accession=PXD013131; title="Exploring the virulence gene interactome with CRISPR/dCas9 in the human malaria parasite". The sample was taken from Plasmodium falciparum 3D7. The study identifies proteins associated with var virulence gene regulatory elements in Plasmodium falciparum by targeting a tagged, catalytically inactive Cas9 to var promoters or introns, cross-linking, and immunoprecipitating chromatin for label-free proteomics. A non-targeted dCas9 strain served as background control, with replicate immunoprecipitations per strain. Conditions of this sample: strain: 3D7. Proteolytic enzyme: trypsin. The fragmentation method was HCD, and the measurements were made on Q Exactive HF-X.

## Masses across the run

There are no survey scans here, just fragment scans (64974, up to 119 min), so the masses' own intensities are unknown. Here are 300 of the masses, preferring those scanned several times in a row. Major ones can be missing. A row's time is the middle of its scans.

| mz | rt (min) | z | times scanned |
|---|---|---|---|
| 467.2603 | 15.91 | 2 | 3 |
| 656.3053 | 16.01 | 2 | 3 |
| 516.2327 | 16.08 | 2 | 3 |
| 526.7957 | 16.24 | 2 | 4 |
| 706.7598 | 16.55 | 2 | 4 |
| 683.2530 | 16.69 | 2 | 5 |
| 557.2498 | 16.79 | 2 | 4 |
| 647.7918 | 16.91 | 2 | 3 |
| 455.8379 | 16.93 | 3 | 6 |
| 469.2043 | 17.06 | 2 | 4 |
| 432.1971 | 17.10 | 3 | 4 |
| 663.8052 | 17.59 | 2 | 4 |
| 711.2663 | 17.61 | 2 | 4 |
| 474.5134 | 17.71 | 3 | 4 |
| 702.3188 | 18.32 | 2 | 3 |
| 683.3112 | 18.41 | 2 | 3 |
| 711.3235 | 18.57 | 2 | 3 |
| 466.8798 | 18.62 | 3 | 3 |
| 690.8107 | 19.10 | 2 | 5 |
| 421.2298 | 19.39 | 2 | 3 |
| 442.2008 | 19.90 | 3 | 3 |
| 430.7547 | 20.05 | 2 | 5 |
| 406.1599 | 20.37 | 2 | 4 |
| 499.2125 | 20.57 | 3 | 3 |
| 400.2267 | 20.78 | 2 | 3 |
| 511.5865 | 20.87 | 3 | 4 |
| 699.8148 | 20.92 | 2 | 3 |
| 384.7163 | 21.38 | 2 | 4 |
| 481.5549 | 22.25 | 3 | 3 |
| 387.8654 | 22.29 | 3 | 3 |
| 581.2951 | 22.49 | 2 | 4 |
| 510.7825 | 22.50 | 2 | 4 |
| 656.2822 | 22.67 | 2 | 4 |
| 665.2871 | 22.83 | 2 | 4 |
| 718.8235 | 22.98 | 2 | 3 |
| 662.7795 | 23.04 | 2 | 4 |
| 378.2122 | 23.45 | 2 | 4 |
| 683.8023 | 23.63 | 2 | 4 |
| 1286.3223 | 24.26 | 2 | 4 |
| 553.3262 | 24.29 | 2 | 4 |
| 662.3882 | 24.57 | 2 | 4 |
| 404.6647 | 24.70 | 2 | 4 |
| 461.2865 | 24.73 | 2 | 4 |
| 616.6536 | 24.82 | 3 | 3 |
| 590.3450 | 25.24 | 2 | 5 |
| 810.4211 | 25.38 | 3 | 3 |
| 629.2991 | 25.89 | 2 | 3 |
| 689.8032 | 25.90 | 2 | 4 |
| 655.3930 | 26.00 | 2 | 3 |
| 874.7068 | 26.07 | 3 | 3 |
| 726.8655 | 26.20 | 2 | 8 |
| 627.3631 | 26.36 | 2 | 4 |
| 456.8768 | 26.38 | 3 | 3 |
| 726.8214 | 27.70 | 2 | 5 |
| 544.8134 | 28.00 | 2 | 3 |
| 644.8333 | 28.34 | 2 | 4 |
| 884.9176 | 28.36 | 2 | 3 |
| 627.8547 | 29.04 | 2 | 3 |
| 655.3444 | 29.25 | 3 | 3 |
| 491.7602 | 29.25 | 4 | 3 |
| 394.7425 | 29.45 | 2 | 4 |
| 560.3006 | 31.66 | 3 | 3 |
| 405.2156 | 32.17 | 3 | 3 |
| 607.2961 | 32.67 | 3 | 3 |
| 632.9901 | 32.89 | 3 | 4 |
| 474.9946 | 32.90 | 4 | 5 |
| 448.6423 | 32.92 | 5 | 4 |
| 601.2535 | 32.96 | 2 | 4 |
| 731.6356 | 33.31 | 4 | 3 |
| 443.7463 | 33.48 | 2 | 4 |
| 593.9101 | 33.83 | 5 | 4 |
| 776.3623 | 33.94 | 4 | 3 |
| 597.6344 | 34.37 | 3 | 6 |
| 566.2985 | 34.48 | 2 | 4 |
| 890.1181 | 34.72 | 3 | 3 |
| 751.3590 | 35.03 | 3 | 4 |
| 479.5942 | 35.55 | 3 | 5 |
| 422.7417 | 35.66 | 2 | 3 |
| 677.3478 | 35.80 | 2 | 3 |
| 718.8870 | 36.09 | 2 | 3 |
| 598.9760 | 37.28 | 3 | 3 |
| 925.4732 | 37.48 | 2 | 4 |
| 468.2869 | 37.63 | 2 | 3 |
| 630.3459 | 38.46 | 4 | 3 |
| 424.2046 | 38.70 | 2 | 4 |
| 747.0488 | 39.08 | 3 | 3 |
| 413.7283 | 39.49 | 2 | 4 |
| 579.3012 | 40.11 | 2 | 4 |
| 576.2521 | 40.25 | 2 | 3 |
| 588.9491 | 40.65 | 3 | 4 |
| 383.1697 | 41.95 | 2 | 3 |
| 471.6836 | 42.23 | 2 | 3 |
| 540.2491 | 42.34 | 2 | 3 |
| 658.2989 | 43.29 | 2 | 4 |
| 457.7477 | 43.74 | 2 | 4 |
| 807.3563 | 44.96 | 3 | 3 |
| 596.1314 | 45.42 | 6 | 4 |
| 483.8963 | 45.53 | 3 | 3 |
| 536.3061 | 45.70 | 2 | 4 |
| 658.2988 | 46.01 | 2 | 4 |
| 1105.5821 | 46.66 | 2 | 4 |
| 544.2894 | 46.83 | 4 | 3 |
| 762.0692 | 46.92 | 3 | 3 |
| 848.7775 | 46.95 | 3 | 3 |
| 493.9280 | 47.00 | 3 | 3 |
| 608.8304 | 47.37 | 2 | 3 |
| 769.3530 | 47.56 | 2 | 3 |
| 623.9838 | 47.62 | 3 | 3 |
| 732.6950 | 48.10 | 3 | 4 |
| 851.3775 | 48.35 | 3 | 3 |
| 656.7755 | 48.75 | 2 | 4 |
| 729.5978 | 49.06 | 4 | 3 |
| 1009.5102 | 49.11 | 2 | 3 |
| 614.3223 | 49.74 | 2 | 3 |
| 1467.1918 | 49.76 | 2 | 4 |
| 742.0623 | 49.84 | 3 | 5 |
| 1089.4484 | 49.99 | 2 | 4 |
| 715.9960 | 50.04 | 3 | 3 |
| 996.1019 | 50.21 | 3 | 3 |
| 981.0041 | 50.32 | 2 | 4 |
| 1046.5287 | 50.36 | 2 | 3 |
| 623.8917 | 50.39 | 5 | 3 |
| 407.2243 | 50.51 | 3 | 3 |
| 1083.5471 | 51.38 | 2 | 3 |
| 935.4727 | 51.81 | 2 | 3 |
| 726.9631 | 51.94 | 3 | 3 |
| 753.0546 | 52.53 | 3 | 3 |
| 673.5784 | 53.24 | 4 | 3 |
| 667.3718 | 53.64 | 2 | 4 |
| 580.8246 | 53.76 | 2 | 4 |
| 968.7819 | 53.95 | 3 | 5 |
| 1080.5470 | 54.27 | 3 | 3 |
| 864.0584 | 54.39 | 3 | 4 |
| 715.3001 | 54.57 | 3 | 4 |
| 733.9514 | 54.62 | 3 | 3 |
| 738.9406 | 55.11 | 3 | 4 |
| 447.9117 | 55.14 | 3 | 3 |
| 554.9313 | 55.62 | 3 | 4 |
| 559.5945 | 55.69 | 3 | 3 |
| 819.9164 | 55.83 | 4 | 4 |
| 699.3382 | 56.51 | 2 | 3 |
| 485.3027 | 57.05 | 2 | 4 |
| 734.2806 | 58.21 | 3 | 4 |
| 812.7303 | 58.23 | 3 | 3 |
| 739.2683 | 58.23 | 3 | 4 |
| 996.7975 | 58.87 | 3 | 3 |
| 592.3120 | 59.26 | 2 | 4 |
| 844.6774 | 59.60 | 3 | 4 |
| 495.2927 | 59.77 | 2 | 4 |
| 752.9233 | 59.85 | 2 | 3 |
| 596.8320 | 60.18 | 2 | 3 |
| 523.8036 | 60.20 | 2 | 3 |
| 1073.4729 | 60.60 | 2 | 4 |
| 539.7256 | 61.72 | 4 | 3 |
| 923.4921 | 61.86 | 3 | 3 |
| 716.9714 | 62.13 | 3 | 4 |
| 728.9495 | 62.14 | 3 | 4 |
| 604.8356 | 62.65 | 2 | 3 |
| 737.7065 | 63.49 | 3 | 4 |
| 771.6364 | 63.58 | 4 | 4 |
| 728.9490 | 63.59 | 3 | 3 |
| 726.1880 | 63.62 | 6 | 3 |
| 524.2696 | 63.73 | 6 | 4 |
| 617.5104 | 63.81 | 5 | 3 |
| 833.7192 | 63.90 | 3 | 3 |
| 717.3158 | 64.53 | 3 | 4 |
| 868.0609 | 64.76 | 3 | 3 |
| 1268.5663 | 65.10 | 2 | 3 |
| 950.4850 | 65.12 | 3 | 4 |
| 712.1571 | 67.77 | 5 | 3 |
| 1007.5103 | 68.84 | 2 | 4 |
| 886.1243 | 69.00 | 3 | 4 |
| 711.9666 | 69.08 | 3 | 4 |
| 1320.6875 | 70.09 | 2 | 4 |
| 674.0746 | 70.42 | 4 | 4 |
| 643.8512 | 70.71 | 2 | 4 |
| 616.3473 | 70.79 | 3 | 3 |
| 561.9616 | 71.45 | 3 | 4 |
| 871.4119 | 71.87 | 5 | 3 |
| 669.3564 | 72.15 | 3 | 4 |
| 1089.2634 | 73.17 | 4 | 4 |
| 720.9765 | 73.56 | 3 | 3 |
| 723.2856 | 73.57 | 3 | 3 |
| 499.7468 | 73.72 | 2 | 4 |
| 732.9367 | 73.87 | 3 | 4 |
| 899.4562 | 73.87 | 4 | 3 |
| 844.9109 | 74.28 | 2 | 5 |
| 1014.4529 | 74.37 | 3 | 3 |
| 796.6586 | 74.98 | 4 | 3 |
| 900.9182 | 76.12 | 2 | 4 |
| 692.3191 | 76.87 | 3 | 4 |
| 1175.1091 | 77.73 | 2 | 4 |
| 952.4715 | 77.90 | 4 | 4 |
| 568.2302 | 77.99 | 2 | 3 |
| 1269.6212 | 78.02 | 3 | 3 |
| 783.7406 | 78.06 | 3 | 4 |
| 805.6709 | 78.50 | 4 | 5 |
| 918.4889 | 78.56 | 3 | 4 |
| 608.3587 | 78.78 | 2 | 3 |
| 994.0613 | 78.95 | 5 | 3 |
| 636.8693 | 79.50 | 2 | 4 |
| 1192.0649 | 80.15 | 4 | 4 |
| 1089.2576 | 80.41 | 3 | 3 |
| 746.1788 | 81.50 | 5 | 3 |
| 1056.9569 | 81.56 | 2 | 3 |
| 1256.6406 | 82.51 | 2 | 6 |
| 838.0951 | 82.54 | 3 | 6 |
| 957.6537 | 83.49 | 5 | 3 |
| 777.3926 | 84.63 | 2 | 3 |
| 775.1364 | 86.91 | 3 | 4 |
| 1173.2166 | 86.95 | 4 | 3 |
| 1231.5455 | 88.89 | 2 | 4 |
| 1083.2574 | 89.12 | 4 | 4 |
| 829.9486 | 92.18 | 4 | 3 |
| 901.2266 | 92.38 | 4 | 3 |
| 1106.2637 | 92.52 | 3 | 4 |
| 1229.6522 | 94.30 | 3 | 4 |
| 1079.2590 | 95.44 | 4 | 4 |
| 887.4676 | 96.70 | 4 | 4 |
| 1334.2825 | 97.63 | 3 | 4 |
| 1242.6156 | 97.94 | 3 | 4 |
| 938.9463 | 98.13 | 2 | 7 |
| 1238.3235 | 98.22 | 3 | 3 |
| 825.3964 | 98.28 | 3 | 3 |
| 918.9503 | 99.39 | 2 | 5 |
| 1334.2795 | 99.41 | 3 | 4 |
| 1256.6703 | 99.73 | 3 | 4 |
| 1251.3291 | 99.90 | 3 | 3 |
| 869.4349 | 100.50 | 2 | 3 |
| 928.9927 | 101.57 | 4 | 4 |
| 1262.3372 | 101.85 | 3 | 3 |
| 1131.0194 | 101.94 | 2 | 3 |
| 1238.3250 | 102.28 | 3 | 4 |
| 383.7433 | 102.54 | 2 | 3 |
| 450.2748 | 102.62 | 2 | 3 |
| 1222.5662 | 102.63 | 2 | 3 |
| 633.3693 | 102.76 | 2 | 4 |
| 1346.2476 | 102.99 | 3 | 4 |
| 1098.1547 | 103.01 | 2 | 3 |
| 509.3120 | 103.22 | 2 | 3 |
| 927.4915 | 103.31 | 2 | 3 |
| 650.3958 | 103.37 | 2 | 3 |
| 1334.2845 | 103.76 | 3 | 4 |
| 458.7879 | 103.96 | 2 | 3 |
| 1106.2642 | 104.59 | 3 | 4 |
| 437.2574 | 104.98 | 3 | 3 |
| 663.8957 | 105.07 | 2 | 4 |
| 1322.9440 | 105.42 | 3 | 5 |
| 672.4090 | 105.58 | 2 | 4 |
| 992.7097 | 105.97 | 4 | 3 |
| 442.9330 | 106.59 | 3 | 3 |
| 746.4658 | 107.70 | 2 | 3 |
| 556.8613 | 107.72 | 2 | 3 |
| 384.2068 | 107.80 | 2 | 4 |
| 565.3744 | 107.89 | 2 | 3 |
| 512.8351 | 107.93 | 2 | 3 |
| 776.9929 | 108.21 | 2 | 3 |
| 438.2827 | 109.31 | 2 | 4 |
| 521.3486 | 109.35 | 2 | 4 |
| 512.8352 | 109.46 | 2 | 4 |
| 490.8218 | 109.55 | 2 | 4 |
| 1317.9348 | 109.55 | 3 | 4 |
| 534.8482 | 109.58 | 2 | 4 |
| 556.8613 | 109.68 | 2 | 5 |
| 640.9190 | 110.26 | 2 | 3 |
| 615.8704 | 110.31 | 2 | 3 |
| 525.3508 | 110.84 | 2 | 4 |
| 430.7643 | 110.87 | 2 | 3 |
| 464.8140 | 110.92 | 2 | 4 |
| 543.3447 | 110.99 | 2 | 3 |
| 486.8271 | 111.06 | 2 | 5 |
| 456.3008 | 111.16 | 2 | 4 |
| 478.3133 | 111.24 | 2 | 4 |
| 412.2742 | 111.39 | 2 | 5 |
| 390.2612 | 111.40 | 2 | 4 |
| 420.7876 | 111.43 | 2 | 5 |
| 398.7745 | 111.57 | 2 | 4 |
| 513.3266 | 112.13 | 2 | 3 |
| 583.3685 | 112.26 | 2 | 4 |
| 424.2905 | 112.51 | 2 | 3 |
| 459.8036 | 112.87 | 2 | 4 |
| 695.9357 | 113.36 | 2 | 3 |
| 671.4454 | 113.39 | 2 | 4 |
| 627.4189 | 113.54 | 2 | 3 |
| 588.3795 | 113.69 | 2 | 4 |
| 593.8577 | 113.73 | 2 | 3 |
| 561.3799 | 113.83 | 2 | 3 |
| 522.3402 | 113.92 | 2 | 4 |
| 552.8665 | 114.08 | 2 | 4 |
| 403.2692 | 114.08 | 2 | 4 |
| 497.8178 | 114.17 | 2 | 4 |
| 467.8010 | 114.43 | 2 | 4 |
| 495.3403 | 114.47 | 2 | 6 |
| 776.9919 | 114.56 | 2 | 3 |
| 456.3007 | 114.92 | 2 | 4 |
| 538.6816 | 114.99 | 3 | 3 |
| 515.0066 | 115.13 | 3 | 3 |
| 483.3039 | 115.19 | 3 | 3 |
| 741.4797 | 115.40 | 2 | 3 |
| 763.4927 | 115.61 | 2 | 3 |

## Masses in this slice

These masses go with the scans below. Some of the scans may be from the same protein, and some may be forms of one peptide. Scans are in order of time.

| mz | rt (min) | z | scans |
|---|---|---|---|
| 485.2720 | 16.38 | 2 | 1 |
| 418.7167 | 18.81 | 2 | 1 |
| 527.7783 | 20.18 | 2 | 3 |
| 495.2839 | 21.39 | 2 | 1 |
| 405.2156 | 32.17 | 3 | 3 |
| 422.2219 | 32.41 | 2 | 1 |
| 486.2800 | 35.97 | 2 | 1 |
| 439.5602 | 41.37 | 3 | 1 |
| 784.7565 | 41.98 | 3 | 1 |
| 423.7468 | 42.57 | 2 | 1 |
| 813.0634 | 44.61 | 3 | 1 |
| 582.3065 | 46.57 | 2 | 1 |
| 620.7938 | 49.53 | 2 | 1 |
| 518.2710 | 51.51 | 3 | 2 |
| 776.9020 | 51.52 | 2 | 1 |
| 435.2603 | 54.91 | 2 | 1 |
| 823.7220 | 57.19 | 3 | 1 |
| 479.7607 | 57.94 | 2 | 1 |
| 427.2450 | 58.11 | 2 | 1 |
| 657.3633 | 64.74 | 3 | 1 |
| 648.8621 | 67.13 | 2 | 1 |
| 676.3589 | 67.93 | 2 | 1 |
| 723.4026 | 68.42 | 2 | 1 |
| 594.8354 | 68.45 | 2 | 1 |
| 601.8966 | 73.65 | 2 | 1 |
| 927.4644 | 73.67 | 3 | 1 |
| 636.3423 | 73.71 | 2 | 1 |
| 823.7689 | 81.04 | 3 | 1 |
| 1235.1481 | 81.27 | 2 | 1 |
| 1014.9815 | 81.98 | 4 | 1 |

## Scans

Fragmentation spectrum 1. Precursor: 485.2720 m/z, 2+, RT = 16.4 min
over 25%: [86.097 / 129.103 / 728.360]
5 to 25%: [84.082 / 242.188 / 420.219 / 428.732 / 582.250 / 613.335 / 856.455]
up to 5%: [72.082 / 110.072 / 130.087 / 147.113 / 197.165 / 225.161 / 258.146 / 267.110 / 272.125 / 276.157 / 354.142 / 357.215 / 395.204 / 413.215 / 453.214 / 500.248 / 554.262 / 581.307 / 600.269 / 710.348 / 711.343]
Assigned peaks: 147.11 [y1], 276.16 [y2], 413.22 [y3], 500.25 [y4], 613.34 [y5], 728.36 [y6], 856.46 [y7], 428.73 [y7^2], 242.19 [b2], 357.22 [b3], 129.10 [y1-H2O], 130.09 [y1-NH3], 258.15 [y2-H2O], 395.20 [y3-H2O], 710.35 [y6-H2O], 420.22 [y7-NH3^2], 225.16 [b2-NH3], 267.11 [internal HE], 354.14 [internal SHE], 453.21 [internal DLSH], 84.08 [immonium K-NH3], 86.10 [immonium L/I], 110.07 [immonium H]
Top hit: IKDLSHEK [firm]

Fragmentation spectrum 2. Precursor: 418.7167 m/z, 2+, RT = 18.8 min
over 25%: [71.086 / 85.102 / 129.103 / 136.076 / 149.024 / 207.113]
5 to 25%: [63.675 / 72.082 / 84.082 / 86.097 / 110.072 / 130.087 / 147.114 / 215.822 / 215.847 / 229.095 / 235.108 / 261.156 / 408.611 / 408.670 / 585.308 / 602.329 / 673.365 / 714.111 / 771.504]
Assigned peaks: 147.11 [y1], 261.16 [y2], 602.33 [y5], 673.37 [y6], 235.11 [b2], 129.10 [y1-H2O], 130.09 [y1-NH3], 207.11 [a2], 84.08 [immonium K-NH3], 86.10 [immonium L/I], 136.08 [immonium Y]
Top hit: YANNINK [good]

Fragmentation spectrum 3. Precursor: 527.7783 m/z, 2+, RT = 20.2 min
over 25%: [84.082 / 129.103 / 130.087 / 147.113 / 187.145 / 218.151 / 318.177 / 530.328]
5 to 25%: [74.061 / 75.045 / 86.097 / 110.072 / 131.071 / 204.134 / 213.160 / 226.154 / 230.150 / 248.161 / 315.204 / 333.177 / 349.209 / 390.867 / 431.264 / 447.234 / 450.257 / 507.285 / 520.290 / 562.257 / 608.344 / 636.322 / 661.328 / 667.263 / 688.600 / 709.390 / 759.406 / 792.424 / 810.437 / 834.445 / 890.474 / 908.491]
Assigned peaks: none made
Top hit: unknown

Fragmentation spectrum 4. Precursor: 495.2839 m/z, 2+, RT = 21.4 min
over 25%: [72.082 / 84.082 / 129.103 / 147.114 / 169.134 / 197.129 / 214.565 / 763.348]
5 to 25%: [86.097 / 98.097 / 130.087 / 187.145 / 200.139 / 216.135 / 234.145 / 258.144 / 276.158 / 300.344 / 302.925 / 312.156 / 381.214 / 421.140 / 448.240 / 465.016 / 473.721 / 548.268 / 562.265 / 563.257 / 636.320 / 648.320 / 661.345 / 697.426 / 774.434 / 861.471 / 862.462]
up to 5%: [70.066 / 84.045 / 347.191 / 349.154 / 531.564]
Assigned peaks: 147.11 [y1], 276.16 [y2], 347.19 [y3], 548.27 [y5], 661.35 [y6], 774.43 [y7], 861.47 [y8], 216.14 [b2], 129.10 [y1-H2O], 130.09 [y1-NH3], 258.14 [y2-H2O], 84.05 [immonium E-H2O], 84.08 [immonium K-NH3], 86.10 [immonium L/I]
Top hit: KSLLSNAEK [firm]

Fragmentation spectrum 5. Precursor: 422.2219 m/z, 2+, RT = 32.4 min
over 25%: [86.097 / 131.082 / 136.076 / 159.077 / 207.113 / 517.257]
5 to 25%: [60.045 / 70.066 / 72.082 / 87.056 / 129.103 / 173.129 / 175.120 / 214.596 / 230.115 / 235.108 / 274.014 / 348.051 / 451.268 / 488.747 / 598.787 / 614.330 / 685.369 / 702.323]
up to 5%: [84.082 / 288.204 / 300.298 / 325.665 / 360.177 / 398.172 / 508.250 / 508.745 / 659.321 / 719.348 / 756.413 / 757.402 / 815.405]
Assigned peaks: 175.12 [y1], 288.20 [y2], 451.27 [y3], 614.33 [y4], 685.37 [y5], 756.41 [y6], 159.08 [b2], 230.12 [b3], 60.05 [a1], 131.08 [a2], 207.11 [internal AY-CO], 235.11 [internal AY], 398.17 [internal AYY], 86.10 [immonium L/I], 136.08 [immonium Y]
Top hit: SAAYYLR [good]; or TGAYYLR [speculative]
The evidence is split between these peptides.

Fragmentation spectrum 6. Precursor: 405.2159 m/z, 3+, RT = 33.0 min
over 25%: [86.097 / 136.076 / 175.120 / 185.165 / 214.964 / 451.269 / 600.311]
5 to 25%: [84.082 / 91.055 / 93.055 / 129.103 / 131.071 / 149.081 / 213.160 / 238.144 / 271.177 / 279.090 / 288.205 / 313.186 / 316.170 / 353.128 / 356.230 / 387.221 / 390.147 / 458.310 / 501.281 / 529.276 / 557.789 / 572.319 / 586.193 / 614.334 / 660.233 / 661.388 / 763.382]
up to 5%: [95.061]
Compared with scan 5, this peptide measures about 370.20 Da heavier. Recurring here: scan 5's y1, y2, y3 and y4. Shifted by that mass: scan 5's b2 to 529.28 (b5 here), b3 to 600.31 (b6 here).
Assigned peaks: 175.12 [y1], 288.21 [y2], 451.27 [y3], 614.33 [y4], 557.79 [y9^2], 529.28 [b5], 600.31 [b6], 763.38 [b7], 271.18 [y2-NH3], 501.28 [a5], 572.32 [a6], 86.10 [immonium L/I], 136.08 [immonium Y]
Top hit: VDRSAAYYLR [firm]

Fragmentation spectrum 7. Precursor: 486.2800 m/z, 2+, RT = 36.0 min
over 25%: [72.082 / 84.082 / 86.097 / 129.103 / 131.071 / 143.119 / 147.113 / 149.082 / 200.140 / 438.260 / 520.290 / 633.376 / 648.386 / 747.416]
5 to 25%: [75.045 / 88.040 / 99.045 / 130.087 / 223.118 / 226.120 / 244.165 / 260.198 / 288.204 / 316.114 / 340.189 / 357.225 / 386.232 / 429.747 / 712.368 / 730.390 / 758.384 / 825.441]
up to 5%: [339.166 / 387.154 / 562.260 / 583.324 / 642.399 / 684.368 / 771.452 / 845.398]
Assigned peaks: 147.11 [y1], 260.20 [y2], 642.40 [y5], 583.32 [b5], 712.37 [b6], 825.44 [b7], 129.10 [y1-H2O], 130.09 [y1-NH3], 684.37 [a6], 84.08 [immonium K-NH3], 86.10 [immonium L/I]
Top hit: [+42.0106]-SSIRPELK [fair]

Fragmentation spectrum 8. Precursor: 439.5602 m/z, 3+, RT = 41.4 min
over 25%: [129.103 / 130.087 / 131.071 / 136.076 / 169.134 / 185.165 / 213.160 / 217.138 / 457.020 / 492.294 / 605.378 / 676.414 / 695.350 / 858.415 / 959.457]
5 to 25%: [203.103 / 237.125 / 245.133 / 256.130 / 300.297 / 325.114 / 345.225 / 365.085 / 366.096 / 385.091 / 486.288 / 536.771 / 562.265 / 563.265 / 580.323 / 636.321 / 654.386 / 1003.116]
Assigned peaks: 580.32 [y4], 695.35 [y5], 858.42 [y6], 959.46 [y7], 245.13 [b2], 217.14 [a2], 136.08 [immonium Y]
Top hit: LMLTYDYNKR [firm]

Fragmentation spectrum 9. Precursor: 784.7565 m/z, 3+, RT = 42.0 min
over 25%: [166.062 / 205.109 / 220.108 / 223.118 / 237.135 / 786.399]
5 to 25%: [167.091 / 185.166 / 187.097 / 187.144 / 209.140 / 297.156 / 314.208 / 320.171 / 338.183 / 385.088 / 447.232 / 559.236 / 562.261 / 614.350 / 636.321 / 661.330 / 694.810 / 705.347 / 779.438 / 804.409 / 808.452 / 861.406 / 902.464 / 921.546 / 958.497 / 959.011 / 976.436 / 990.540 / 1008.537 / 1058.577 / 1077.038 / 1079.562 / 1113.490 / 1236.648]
Assigned peaks: 808.45 [y6], 921.55 [y7], 1236.65 [y10], 958.50 [y16^2], 1058.58 [y18^2], 237.14 [b2], 338.18 [b3], 320.17 [b3-H2O], 209.14 [a2], 314.21 [internal TVL]
Top hit: VHTVLISTQHAEDIKYEQLK [good]

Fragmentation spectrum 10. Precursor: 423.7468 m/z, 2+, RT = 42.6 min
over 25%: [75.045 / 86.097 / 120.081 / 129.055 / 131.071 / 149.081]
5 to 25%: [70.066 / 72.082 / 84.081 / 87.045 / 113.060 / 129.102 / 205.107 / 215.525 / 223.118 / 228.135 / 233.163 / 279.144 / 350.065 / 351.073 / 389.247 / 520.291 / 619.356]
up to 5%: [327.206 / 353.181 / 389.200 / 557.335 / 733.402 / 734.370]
Assigned peaks: 389.25 [y3], 520.29 [y4], 619.36 [y5], 733.40 [y6], 228.14 [b2], 327.21 [b3], 72.08 [immonium V], 86.10 [immonium L/I]
Top hit: LNVMLTR [firm]

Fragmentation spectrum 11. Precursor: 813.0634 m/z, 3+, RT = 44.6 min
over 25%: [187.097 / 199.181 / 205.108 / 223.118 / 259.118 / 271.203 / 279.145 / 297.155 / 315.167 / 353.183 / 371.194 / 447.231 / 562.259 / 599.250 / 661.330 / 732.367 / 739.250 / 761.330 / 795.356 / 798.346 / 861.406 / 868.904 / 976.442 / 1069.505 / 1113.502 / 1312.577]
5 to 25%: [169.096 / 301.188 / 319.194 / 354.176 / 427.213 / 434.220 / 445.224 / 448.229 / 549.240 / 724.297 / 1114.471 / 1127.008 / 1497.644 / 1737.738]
Assigned peaks: none made
Top hit: unknown

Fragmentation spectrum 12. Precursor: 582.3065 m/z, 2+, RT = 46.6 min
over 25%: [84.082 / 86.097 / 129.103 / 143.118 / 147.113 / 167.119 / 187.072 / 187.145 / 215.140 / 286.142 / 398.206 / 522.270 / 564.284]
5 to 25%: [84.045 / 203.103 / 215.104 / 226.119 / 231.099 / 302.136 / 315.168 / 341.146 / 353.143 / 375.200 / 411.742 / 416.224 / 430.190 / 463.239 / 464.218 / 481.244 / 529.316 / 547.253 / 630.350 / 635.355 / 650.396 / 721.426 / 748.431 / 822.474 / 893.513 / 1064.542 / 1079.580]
Assigned peaks: 147.11 [y1], 375.20 [y3], 522.27 [y4], 635.36 [y5], 748.43 [y6], 1064.54 [y9], 302.14 [b3], 129.10 [y1-H2O], 84.08 [immonium K-NH3], 86.10 [immonium L/I]
Top hit: VSDNLIFNNK [firm]

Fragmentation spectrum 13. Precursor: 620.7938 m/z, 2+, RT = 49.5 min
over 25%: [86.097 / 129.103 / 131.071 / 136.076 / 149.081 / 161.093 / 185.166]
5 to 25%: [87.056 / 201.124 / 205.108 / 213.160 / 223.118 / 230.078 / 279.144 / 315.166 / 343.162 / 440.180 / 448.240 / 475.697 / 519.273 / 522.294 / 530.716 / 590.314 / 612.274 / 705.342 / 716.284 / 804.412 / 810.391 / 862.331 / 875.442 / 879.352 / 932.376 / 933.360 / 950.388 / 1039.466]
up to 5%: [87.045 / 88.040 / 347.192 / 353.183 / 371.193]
Assigned peaks: none made
Top hit: unidentified

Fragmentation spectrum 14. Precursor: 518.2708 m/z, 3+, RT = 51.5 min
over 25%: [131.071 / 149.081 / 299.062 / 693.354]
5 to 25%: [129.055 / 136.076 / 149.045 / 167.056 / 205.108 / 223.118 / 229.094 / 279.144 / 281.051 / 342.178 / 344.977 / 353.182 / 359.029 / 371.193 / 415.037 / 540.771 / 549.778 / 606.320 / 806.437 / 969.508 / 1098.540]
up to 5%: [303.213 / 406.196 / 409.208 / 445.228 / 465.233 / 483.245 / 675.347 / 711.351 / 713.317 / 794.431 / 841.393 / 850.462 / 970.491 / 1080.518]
Assigned peaks: 303.21 [y2], 606.32 [y5], 693.35 [y6], 806.44 [y7], 969.51 [y8], 1098.54 [y9], 549.78 [y9^2], 229.09 [b2], 342.18 [b3], 675.35 [y6-H2O], 1080.52 [y9-H2O], 540.77 [y9-H2O^2], 406.20 [internal IEY], 136.08 [immonium Y]
Top hit: NNLIEYISSTDRK [firm]

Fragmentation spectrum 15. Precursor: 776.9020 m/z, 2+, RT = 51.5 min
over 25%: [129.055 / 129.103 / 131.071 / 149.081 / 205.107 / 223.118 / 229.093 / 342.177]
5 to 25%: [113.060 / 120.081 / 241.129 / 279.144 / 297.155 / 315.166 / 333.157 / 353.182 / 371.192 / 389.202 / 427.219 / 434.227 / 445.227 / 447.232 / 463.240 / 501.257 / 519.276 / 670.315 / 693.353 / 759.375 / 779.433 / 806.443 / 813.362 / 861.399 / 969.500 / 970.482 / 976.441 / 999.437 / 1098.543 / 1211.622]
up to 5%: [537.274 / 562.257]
Same neutral mass as scan 14, in a different charge state and at about the same time. Shared peaks include scan 14's b2, b3, y6, y7, y8 and y9.
Assigned peaks: 693.35 [y6], 806.44 [y7], 969.50 [y8], 1098.54 [y9], 1211.62 [y10], 229.09 [b2], 342.18 [b3], 129.10 [y1-H2O]
Top hit: NNLIEYISSTDRK [good]

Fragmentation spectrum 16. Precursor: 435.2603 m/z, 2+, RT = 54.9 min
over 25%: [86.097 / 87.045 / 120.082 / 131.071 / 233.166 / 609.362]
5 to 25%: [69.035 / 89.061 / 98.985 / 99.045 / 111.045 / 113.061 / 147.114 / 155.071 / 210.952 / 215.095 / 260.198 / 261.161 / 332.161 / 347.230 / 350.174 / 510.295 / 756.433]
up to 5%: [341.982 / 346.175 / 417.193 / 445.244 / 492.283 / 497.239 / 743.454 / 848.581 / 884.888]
Assigned peaks: 147.11 [y1], 260.20 [y2], 347.23 [y3], 510.30 [y4], 609.36 [y5], 756.43 [y6], 261.16 [b2], 492.28 [y4-H2O], 233.17 [a2], 332.16 [internal VYS-H2O], 350.17 [internal VYS], 497.24 [internal FVYS], 86.10 [immonium L/I], 120.08 [immonium F]
Top hit: LFVYSLK [firm]

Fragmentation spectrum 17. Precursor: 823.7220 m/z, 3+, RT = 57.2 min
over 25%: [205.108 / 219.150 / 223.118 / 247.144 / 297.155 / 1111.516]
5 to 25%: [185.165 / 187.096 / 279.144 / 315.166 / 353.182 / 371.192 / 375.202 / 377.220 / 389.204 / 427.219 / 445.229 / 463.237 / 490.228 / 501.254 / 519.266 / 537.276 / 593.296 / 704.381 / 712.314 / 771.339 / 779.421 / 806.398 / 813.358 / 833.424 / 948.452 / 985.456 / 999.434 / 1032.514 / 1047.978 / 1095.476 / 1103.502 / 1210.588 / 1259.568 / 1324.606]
Assigned peaks: 377.22 [y3], 704.38 [y6], 833.42 [y7], 948.45 [y8], 1111.52 [y9], 1210.59 [y10], 1324.61 [y11], 1047.98 [y17^2], 247.14 [b2], 375.20 [b3], 490.23 [b4], 1259.57 [b10], 1103.50 [y18-NH3^2], 219.15 [a2]
Top hit: FVQDLYNHQNVYDENNVVMK [firm]

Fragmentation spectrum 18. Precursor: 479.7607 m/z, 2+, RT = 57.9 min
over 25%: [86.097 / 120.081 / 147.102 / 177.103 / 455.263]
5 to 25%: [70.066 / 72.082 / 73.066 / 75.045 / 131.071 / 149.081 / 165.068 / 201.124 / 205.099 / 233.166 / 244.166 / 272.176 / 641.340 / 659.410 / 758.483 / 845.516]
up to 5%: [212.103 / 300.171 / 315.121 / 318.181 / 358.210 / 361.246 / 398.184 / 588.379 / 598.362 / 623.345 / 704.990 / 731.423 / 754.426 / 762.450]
Assigned peaks: 244.17 [y2], 358.21 [y3], 455.26 [y4], 641.34 [y5], 754.43 [y6], 205.10 [b2], 318.18 [b3], 300.17 [b3-H2O], 177.10 [a2], 212.10 [internal PN], 398.18 [internal WPN], 70.07 [immonium P], 86.10 [immonium L/I], 120.08 [immonium F]
Top hit: GFLWPNPK [firm]

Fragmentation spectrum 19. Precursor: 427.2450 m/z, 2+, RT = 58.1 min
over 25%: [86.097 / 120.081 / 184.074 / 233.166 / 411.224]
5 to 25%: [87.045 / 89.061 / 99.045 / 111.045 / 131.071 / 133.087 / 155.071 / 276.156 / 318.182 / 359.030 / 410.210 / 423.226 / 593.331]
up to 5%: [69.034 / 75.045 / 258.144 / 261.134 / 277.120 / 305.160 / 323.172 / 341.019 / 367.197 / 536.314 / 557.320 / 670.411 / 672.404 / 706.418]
Assigned peaks: 276.16 [y2], 423.23 [y3], 536.31 [y4], 593.33 [y5], 706.42 [y6], 318.18 [b3], 258.14 [y2-H2O], 233.17 [a2], 86.10 [immonium L/I], 120.08 [immonium F]
Top hit: FIGIFEK [firm]

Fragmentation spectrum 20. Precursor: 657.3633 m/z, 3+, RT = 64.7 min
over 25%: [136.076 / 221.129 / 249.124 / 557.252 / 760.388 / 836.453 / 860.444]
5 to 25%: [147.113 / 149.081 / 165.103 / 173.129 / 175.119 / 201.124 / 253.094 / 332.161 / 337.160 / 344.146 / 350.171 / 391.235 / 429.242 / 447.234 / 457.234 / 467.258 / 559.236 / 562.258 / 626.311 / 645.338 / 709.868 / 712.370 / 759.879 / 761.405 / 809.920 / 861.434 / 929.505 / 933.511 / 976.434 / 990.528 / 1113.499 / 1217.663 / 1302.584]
Assigned peaks: 147.11 [y1], 626.31 [y6], 836.45 [y8], 933.51 [y9], 467.26 [y9^2], 990.53 [y10]
Top hit: INLHSITVTGPPLSGTFSK with an M+1 precursor [good]

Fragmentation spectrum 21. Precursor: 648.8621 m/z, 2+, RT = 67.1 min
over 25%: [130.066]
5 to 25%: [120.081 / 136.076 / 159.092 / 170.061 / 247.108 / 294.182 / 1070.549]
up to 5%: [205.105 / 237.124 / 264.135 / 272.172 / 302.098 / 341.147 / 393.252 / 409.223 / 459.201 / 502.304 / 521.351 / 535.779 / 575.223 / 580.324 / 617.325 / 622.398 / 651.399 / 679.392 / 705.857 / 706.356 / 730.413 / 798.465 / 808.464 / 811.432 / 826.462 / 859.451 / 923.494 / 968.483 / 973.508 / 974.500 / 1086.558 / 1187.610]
Assigned peaks: 502.30 [y4], 617.33 [y5], 730.41 [y6], 859.45 [y7], 973.51 [y8], 1070.55 [y9], 535.78 [y9^2]
Top hit: IIPNEIDDVLR [good]

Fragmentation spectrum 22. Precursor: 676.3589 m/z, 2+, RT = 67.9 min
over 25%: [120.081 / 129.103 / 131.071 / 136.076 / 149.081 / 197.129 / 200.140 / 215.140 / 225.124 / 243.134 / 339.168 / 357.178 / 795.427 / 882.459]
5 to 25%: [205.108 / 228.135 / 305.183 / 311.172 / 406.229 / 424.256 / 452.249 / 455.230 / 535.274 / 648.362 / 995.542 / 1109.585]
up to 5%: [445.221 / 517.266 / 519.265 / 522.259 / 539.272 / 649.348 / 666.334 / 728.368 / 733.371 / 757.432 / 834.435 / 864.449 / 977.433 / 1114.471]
Assigned peaks: 305.18 [y3], 406.23 [y4], 535.27 [y5], 648.36 [y6], 795.43 [y7], 882.46 [y8], 995.54 [y9], 1109.59 [y10], 243.13 [b2], 357.18 [b3], 129.10 [y1-H2O], 200.14 [y2-H2O], 517.27 [y5-H2O], 864.45 [y8-H2O], 225.12 [b2-H2O], 339.17 [b3-H2O], 452.25 [b4-H2O], 215.14 [a2], 228.14 [internal LN], 120.08 [immonium F]
Top hit: ELNISFIETSAK [firm]

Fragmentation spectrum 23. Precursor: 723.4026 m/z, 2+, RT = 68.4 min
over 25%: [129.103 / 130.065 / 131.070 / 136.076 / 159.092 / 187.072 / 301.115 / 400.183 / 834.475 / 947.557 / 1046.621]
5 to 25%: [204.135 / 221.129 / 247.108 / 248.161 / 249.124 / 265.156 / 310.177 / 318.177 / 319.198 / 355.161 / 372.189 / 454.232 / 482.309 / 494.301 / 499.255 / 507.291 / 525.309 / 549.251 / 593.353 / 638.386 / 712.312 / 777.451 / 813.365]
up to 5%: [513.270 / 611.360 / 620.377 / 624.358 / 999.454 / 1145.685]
Assigned peaks: 310.18 [y2], 494.30 [y4], 777.45 [y7], 834.48 [y8], 947.56 [y9], 1046.62 [y10], 1145.69 [y11], 187.07 [b2], 301.12 [b3], 400.18 [b4], 499.26 [b5], 129.10 [y1-H2O], 372.19 [a4], 136.08 [immonium Y]
Top hit: DANVVIGPSVAIYK [firm]

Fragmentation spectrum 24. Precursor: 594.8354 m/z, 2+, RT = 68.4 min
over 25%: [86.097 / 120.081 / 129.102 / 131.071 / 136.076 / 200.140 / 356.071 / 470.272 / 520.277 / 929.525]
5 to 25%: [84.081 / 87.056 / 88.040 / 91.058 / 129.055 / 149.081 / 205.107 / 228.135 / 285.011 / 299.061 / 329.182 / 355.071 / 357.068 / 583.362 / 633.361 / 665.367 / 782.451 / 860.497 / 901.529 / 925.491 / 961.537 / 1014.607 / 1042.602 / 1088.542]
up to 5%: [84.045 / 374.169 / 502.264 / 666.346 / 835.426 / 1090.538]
Assigned peaks: 520.28 [y4], 633.36 [y5], 860.50 [y7], 961.54 [y8], 228.14 [b2], 329.18 [b3], 129.10 [y1-H2O], 502.26 [y4-H2O], 87.06 [a1], 200.14 [a2], 374.17 [internal PFE], 84.05 [immonium E-H2O], 84.08 [immonium K-NH3], 86.10 [immonium L/I], 120.08 [immonium F]
Top hit: NLTNILPFEK [good]

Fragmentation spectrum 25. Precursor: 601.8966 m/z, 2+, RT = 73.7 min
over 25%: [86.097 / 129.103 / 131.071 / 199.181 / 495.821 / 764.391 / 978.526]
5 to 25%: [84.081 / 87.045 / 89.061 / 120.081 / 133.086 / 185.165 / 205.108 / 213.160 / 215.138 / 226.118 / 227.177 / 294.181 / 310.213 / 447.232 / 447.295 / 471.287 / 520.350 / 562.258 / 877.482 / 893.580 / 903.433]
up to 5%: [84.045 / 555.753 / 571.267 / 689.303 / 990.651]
Assigned peaks: 471.29 [y4], 893.58 [y8], 447.30 [y8^2], 495.82 [y9^2], 213.16 [b2], 310.21 [b3], 129.10 [y1-H2O], 185.17 [a2], 294.18 [internal PPV], 520.35 [internal PPVIL], 84.08 [immonium K-NH3], 86.10 [immonium L/I]
Top hit: VLPPVILPLNK [tentative]

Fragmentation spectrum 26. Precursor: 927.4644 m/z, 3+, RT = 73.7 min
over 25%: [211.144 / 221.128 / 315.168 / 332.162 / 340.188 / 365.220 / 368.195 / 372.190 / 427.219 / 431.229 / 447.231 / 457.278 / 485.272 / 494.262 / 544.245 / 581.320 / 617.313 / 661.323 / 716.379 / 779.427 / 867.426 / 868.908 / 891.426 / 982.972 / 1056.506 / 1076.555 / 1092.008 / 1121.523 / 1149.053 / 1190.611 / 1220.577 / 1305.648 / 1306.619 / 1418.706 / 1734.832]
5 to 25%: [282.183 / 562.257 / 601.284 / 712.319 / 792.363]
Assigned peaks: 365.22 [y3], 494.26 [y4], 1076.56 [y9], 1190.61 [y10], 1305.65 [y11], 1418.71 [y12], 867.43 [y15^2], 982.97 [y18^2], 1056.51 [y19^2], 1092.01 [y20^2], 372.19 [b4], 485.27 [b5], 457.28 [a5], 315.17 [internal NSL], 544.25 [internal PAM[+15.9949]ID]
Top hit: VANSLLAFGSSPAM[+15.9949]IDNPKEVEEFAK [good]

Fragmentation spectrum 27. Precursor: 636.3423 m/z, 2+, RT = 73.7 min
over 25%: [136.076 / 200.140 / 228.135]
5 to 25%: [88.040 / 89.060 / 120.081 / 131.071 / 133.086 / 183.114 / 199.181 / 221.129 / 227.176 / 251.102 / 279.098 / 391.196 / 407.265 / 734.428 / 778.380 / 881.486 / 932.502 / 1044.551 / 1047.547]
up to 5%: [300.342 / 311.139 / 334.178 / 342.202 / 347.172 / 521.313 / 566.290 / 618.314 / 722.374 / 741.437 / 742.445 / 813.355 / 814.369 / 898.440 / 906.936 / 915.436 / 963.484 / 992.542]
Assigned peaks: 407.27 [y3], 521.31 [y4], 734.43 [y6], 881.49 [y7], 1044.55 [y8], 228.14 [b2], 391.20 [b3], 618.31 [y5-NH3], 200.14 [a2], 311.14 [internal YF], 120.08 [immonium F], 136.08 [immonium Y]
Top hit: NIYFVNNFLK [firm]

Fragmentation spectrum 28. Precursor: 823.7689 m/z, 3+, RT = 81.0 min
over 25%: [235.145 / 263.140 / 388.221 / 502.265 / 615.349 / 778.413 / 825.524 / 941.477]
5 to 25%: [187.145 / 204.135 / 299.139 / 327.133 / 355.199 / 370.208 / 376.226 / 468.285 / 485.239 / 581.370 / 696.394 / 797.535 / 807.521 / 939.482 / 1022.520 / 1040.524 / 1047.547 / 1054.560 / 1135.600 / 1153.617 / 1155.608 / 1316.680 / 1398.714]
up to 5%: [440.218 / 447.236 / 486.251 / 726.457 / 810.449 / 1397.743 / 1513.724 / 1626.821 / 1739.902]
Assigned peaks: 204.14 [y2], 388.22 [y4], 502.27 [y5], 615.35 [y6], 778.41 [y7], 941.48 [y8], 1054.56 [y9], 1155.61 [y10], 1513.72 [y13], 1626.82 [y14], 1739.90 [y15], 1047.55 [y18^2], 1153.62 [y20^2], 263.14 [b2], 376.23 [b3], 370.21 [y4-H2O], 485.24 [y5-NH3], 1397.74 [b12-H2O], 235.15 [a2], 299.14 [internal YY-CO], 327.13 [internal YY], 355.20 [internal PEK], 440.22 [internal LYY], 468.29 [internal IPEK], 581.37 [internal PEKLL], 696.39 [internal PEKLLD]
Top hit: YVIPEKLLDNETLYYLNPSGK [firm]

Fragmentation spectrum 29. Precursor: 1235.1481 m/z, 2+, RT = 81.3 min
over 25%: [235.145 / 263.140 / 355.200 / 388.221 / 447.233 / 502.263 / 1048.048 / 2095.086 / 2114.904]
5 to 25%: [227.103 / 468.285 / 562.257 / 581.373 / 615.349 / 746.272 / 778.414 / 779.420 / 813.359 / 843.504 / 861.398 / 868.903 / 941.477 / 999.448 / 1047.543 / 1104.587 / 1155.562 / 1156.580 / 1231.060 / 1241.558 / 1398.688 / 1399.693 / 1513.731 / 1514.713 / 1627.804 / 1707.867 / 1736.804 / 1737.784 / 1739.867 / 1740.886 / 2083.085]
The same neutral mass as scan 28, at another charge and at about the same time. Shared peaks include scan 28's b2, y4, y5, y6, y7, y8, y13 and y18^2.
Assigned peaks: 388.22 [y4], 502.26 [y5], 615.35 [y6], 778.41 [y7], 941.48 [y8], 1398.69 [y12], 1513.73 [y13], 1047.54 [y18^2], 263.14 [b2], 843.50 [b7], 235.15 [a2], 355.20 [internal PEK], 468.29 [internal IPEK], 1399.69 [y12 13C]
Top hit: YVIPEKLLDNETLYYLNPSGK [firm]

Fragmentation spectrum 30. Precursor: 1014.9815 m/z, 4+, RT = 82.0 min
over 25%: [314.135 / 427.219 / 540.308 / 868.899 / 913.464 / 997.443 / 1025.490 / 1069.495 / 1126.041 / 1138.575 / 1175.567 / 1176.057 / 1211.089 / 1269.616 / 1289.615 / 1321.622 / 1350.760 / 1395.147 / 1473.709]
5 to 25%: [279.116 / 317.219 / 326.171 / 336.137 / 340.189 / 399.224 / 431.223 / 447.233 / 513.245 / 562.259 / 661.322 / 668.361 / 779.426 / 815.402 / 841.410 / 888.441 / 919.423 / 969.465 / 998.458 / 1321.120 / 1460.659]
Assigned peaks: 317.22 [y3], 1350.76 [y12], 1175.57 [y20^2], 1321.12 [y23^2], 314.14 [b3], 427.22 [b4], 540.31 [b5], 668.36 [b7], 1025.49 [b11], 1138.58 [b12], 1269.62 [b13], 1473.71 [b15], 399.22 [a4], 279.12 [internal MF], 336.14 [internal MFG], 340.19 [internal PEL], 1321.62 [y23^2 13C]
Top hit: SPELIGAGDQGIMFGYATDETENYM[+15.9949]PLTHHYATLLGK [good]

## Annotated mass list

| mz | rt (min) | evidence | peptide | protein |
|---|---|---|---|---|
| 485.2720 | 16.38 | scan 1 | IKDLSHEK | S-adenosylmethionine synthase (Q7K6A4) |
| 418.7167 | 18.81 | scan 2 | YANNINK | CDPK1 |
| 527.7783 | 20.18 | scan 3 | no label | - |
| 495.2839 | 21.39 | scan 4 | KSLLSNAEK | Large ribosomal subunit protein uL22 (Q8IDI5) |
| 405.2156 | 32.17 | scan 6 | VDRSAAYYLR | S-adenosylmethionine synthase (Q7K6A4) |
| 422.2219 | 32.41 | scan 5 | SAAYYLR | S-adenosylmethionine synthase (Q7K6A4) |
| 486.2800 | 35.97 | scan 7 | [+42.0106]-SSIRPELK (uncertain) | Protein CINCH (Q9U0K8), if the peptide is right |
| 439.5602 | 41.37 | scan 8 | LMLTYDYNKR | CDPK1 |
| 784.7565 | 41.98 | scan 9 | VHTVLISTQHAEDIKYEQLK | S-adenosylmethionine synthase (Q7K6A4) |
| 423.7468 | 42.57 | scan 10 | LNVMLTR | Erythrocyte membrane-associated antigen (Q8IC35) |
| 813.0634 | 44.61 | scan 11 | no label | - |
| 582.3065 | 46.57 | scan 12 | VSDNLIFNNK | Inosine-5'-monophosphate dehydrogenase (Q8I2U5) |
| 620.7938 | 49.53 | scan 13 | no label | - |
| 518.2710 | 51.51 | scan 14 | NNLIEYISSTDRK | Erythrocyte membrane-associated antigen (Q8IC35) |
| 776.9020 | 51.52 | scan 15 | NNLIEYISSTDRK | Erythrocyte membrane-associated antigen (Q8IC35) |
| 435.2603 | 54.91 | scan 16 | LFVYSLK | Protein CINCH (Q9U0K8) |
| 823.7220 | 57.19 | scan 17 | FVQDLYNHQNVYDENNVVMK | Protein CINCH (Q9U0K8) |
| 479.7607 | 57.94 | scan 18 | GFLWPNPK | Erythrocyte membrane-associated antigen (Q8IC35) |
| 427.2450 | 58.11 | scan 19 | FIGIFEK | DnaJ protein, putative (Q8IKA6) |
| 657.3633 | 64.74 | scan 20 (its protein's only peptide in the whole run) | INLHSITVTGPPLSGTFSK with an M+1 precursor | Uncharacterized protein (Q8IAV1) (rests on one peptide) |
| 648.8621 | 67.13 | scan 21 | IIPNEIDDVLR | Acyl-CoA synthetase (C6KT35) |
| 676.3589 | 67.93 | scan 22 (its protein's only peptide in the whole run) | ELNISFIETSAK | Ras-related protein Rab-1A (Q8I3W9) (rests on one peptide) |
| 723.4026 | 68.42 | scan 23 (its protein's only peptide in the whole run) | DANVVIGPSVAIYK | Dihydrofolate synthase/folylpolyglutamate synthase (Q8IE69) (rests on one peptide) |
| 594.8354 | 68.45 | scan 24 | NLTNILPFEK | Protein CINCH (Q9U0K8) |
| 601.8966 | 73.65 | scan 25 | VLPPVILPLNK (uncertain) | PFE0570w, if the peptide is right |
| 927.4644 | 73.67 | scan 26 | VANSLLAFGSSPAM[+15.9949]IDNPKEVEEFAK | hydroxyethylthiazole kinase (Q8I527) |
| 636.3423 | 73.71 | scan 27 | NIYFVNNFLK | Acyl-CoA synthetase (C6KT35) |
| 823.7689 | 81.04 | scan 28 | YVIPEKLLDNETLYYLNPSGK | S-adenosylmethionine synthase (Q7K6A4) |
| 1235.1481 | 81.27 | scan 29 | YVIPEKLLDNETLYYLNPSGK | S-adenosylmethionine synthase (Q7K6A4) |
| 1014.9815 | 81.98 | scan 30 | SPELIGAGDQGIMFGYATDETENYM[+15.9949]PLTHHYATLLGK | S-adenosylmethionine synthase (Q7K6A4) |

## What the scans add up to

- Scans 1, 5, 6, 9, 28, 29 and 30: 6 peptides of S-adenosylmethionine synthase (PF3D7_0922200, Q7K6A4). These scans cover residues 119-155, 196-215, 225-245, 286-295 and 390-397 of its 402 residues.
- Scans 2 and 8: 2 peptides of Calcium-dependent protein kinase 1 (CDPK1, P62344). These scans cover residues 304-313 and 328-334 of its 524 residues.
- Scans 10, 14, 15 and 18: 3 peptides of Erythrocyte membrane-associated antigen (PF3D7_0703500, Q8IC35). These scans cover residues 1309-1321, 2043-2050 and 2169-2175 of its 2299 residues.
- Scans 16, 17 and 24: 3 peptides of Protein CINCH (PF3D7_0407800, Q9U0K8). These scans cover residues 274-283, 298-317 and 722-728 of its 1960 residues. Scan 7 may belong here too.
- Scans 21 and 27: 2 peptides of Acyl-CoA synthetase (PF3D7_0619500, C6KT35). These scans cover residues 512-522 and 623-632 of its 1392 residues.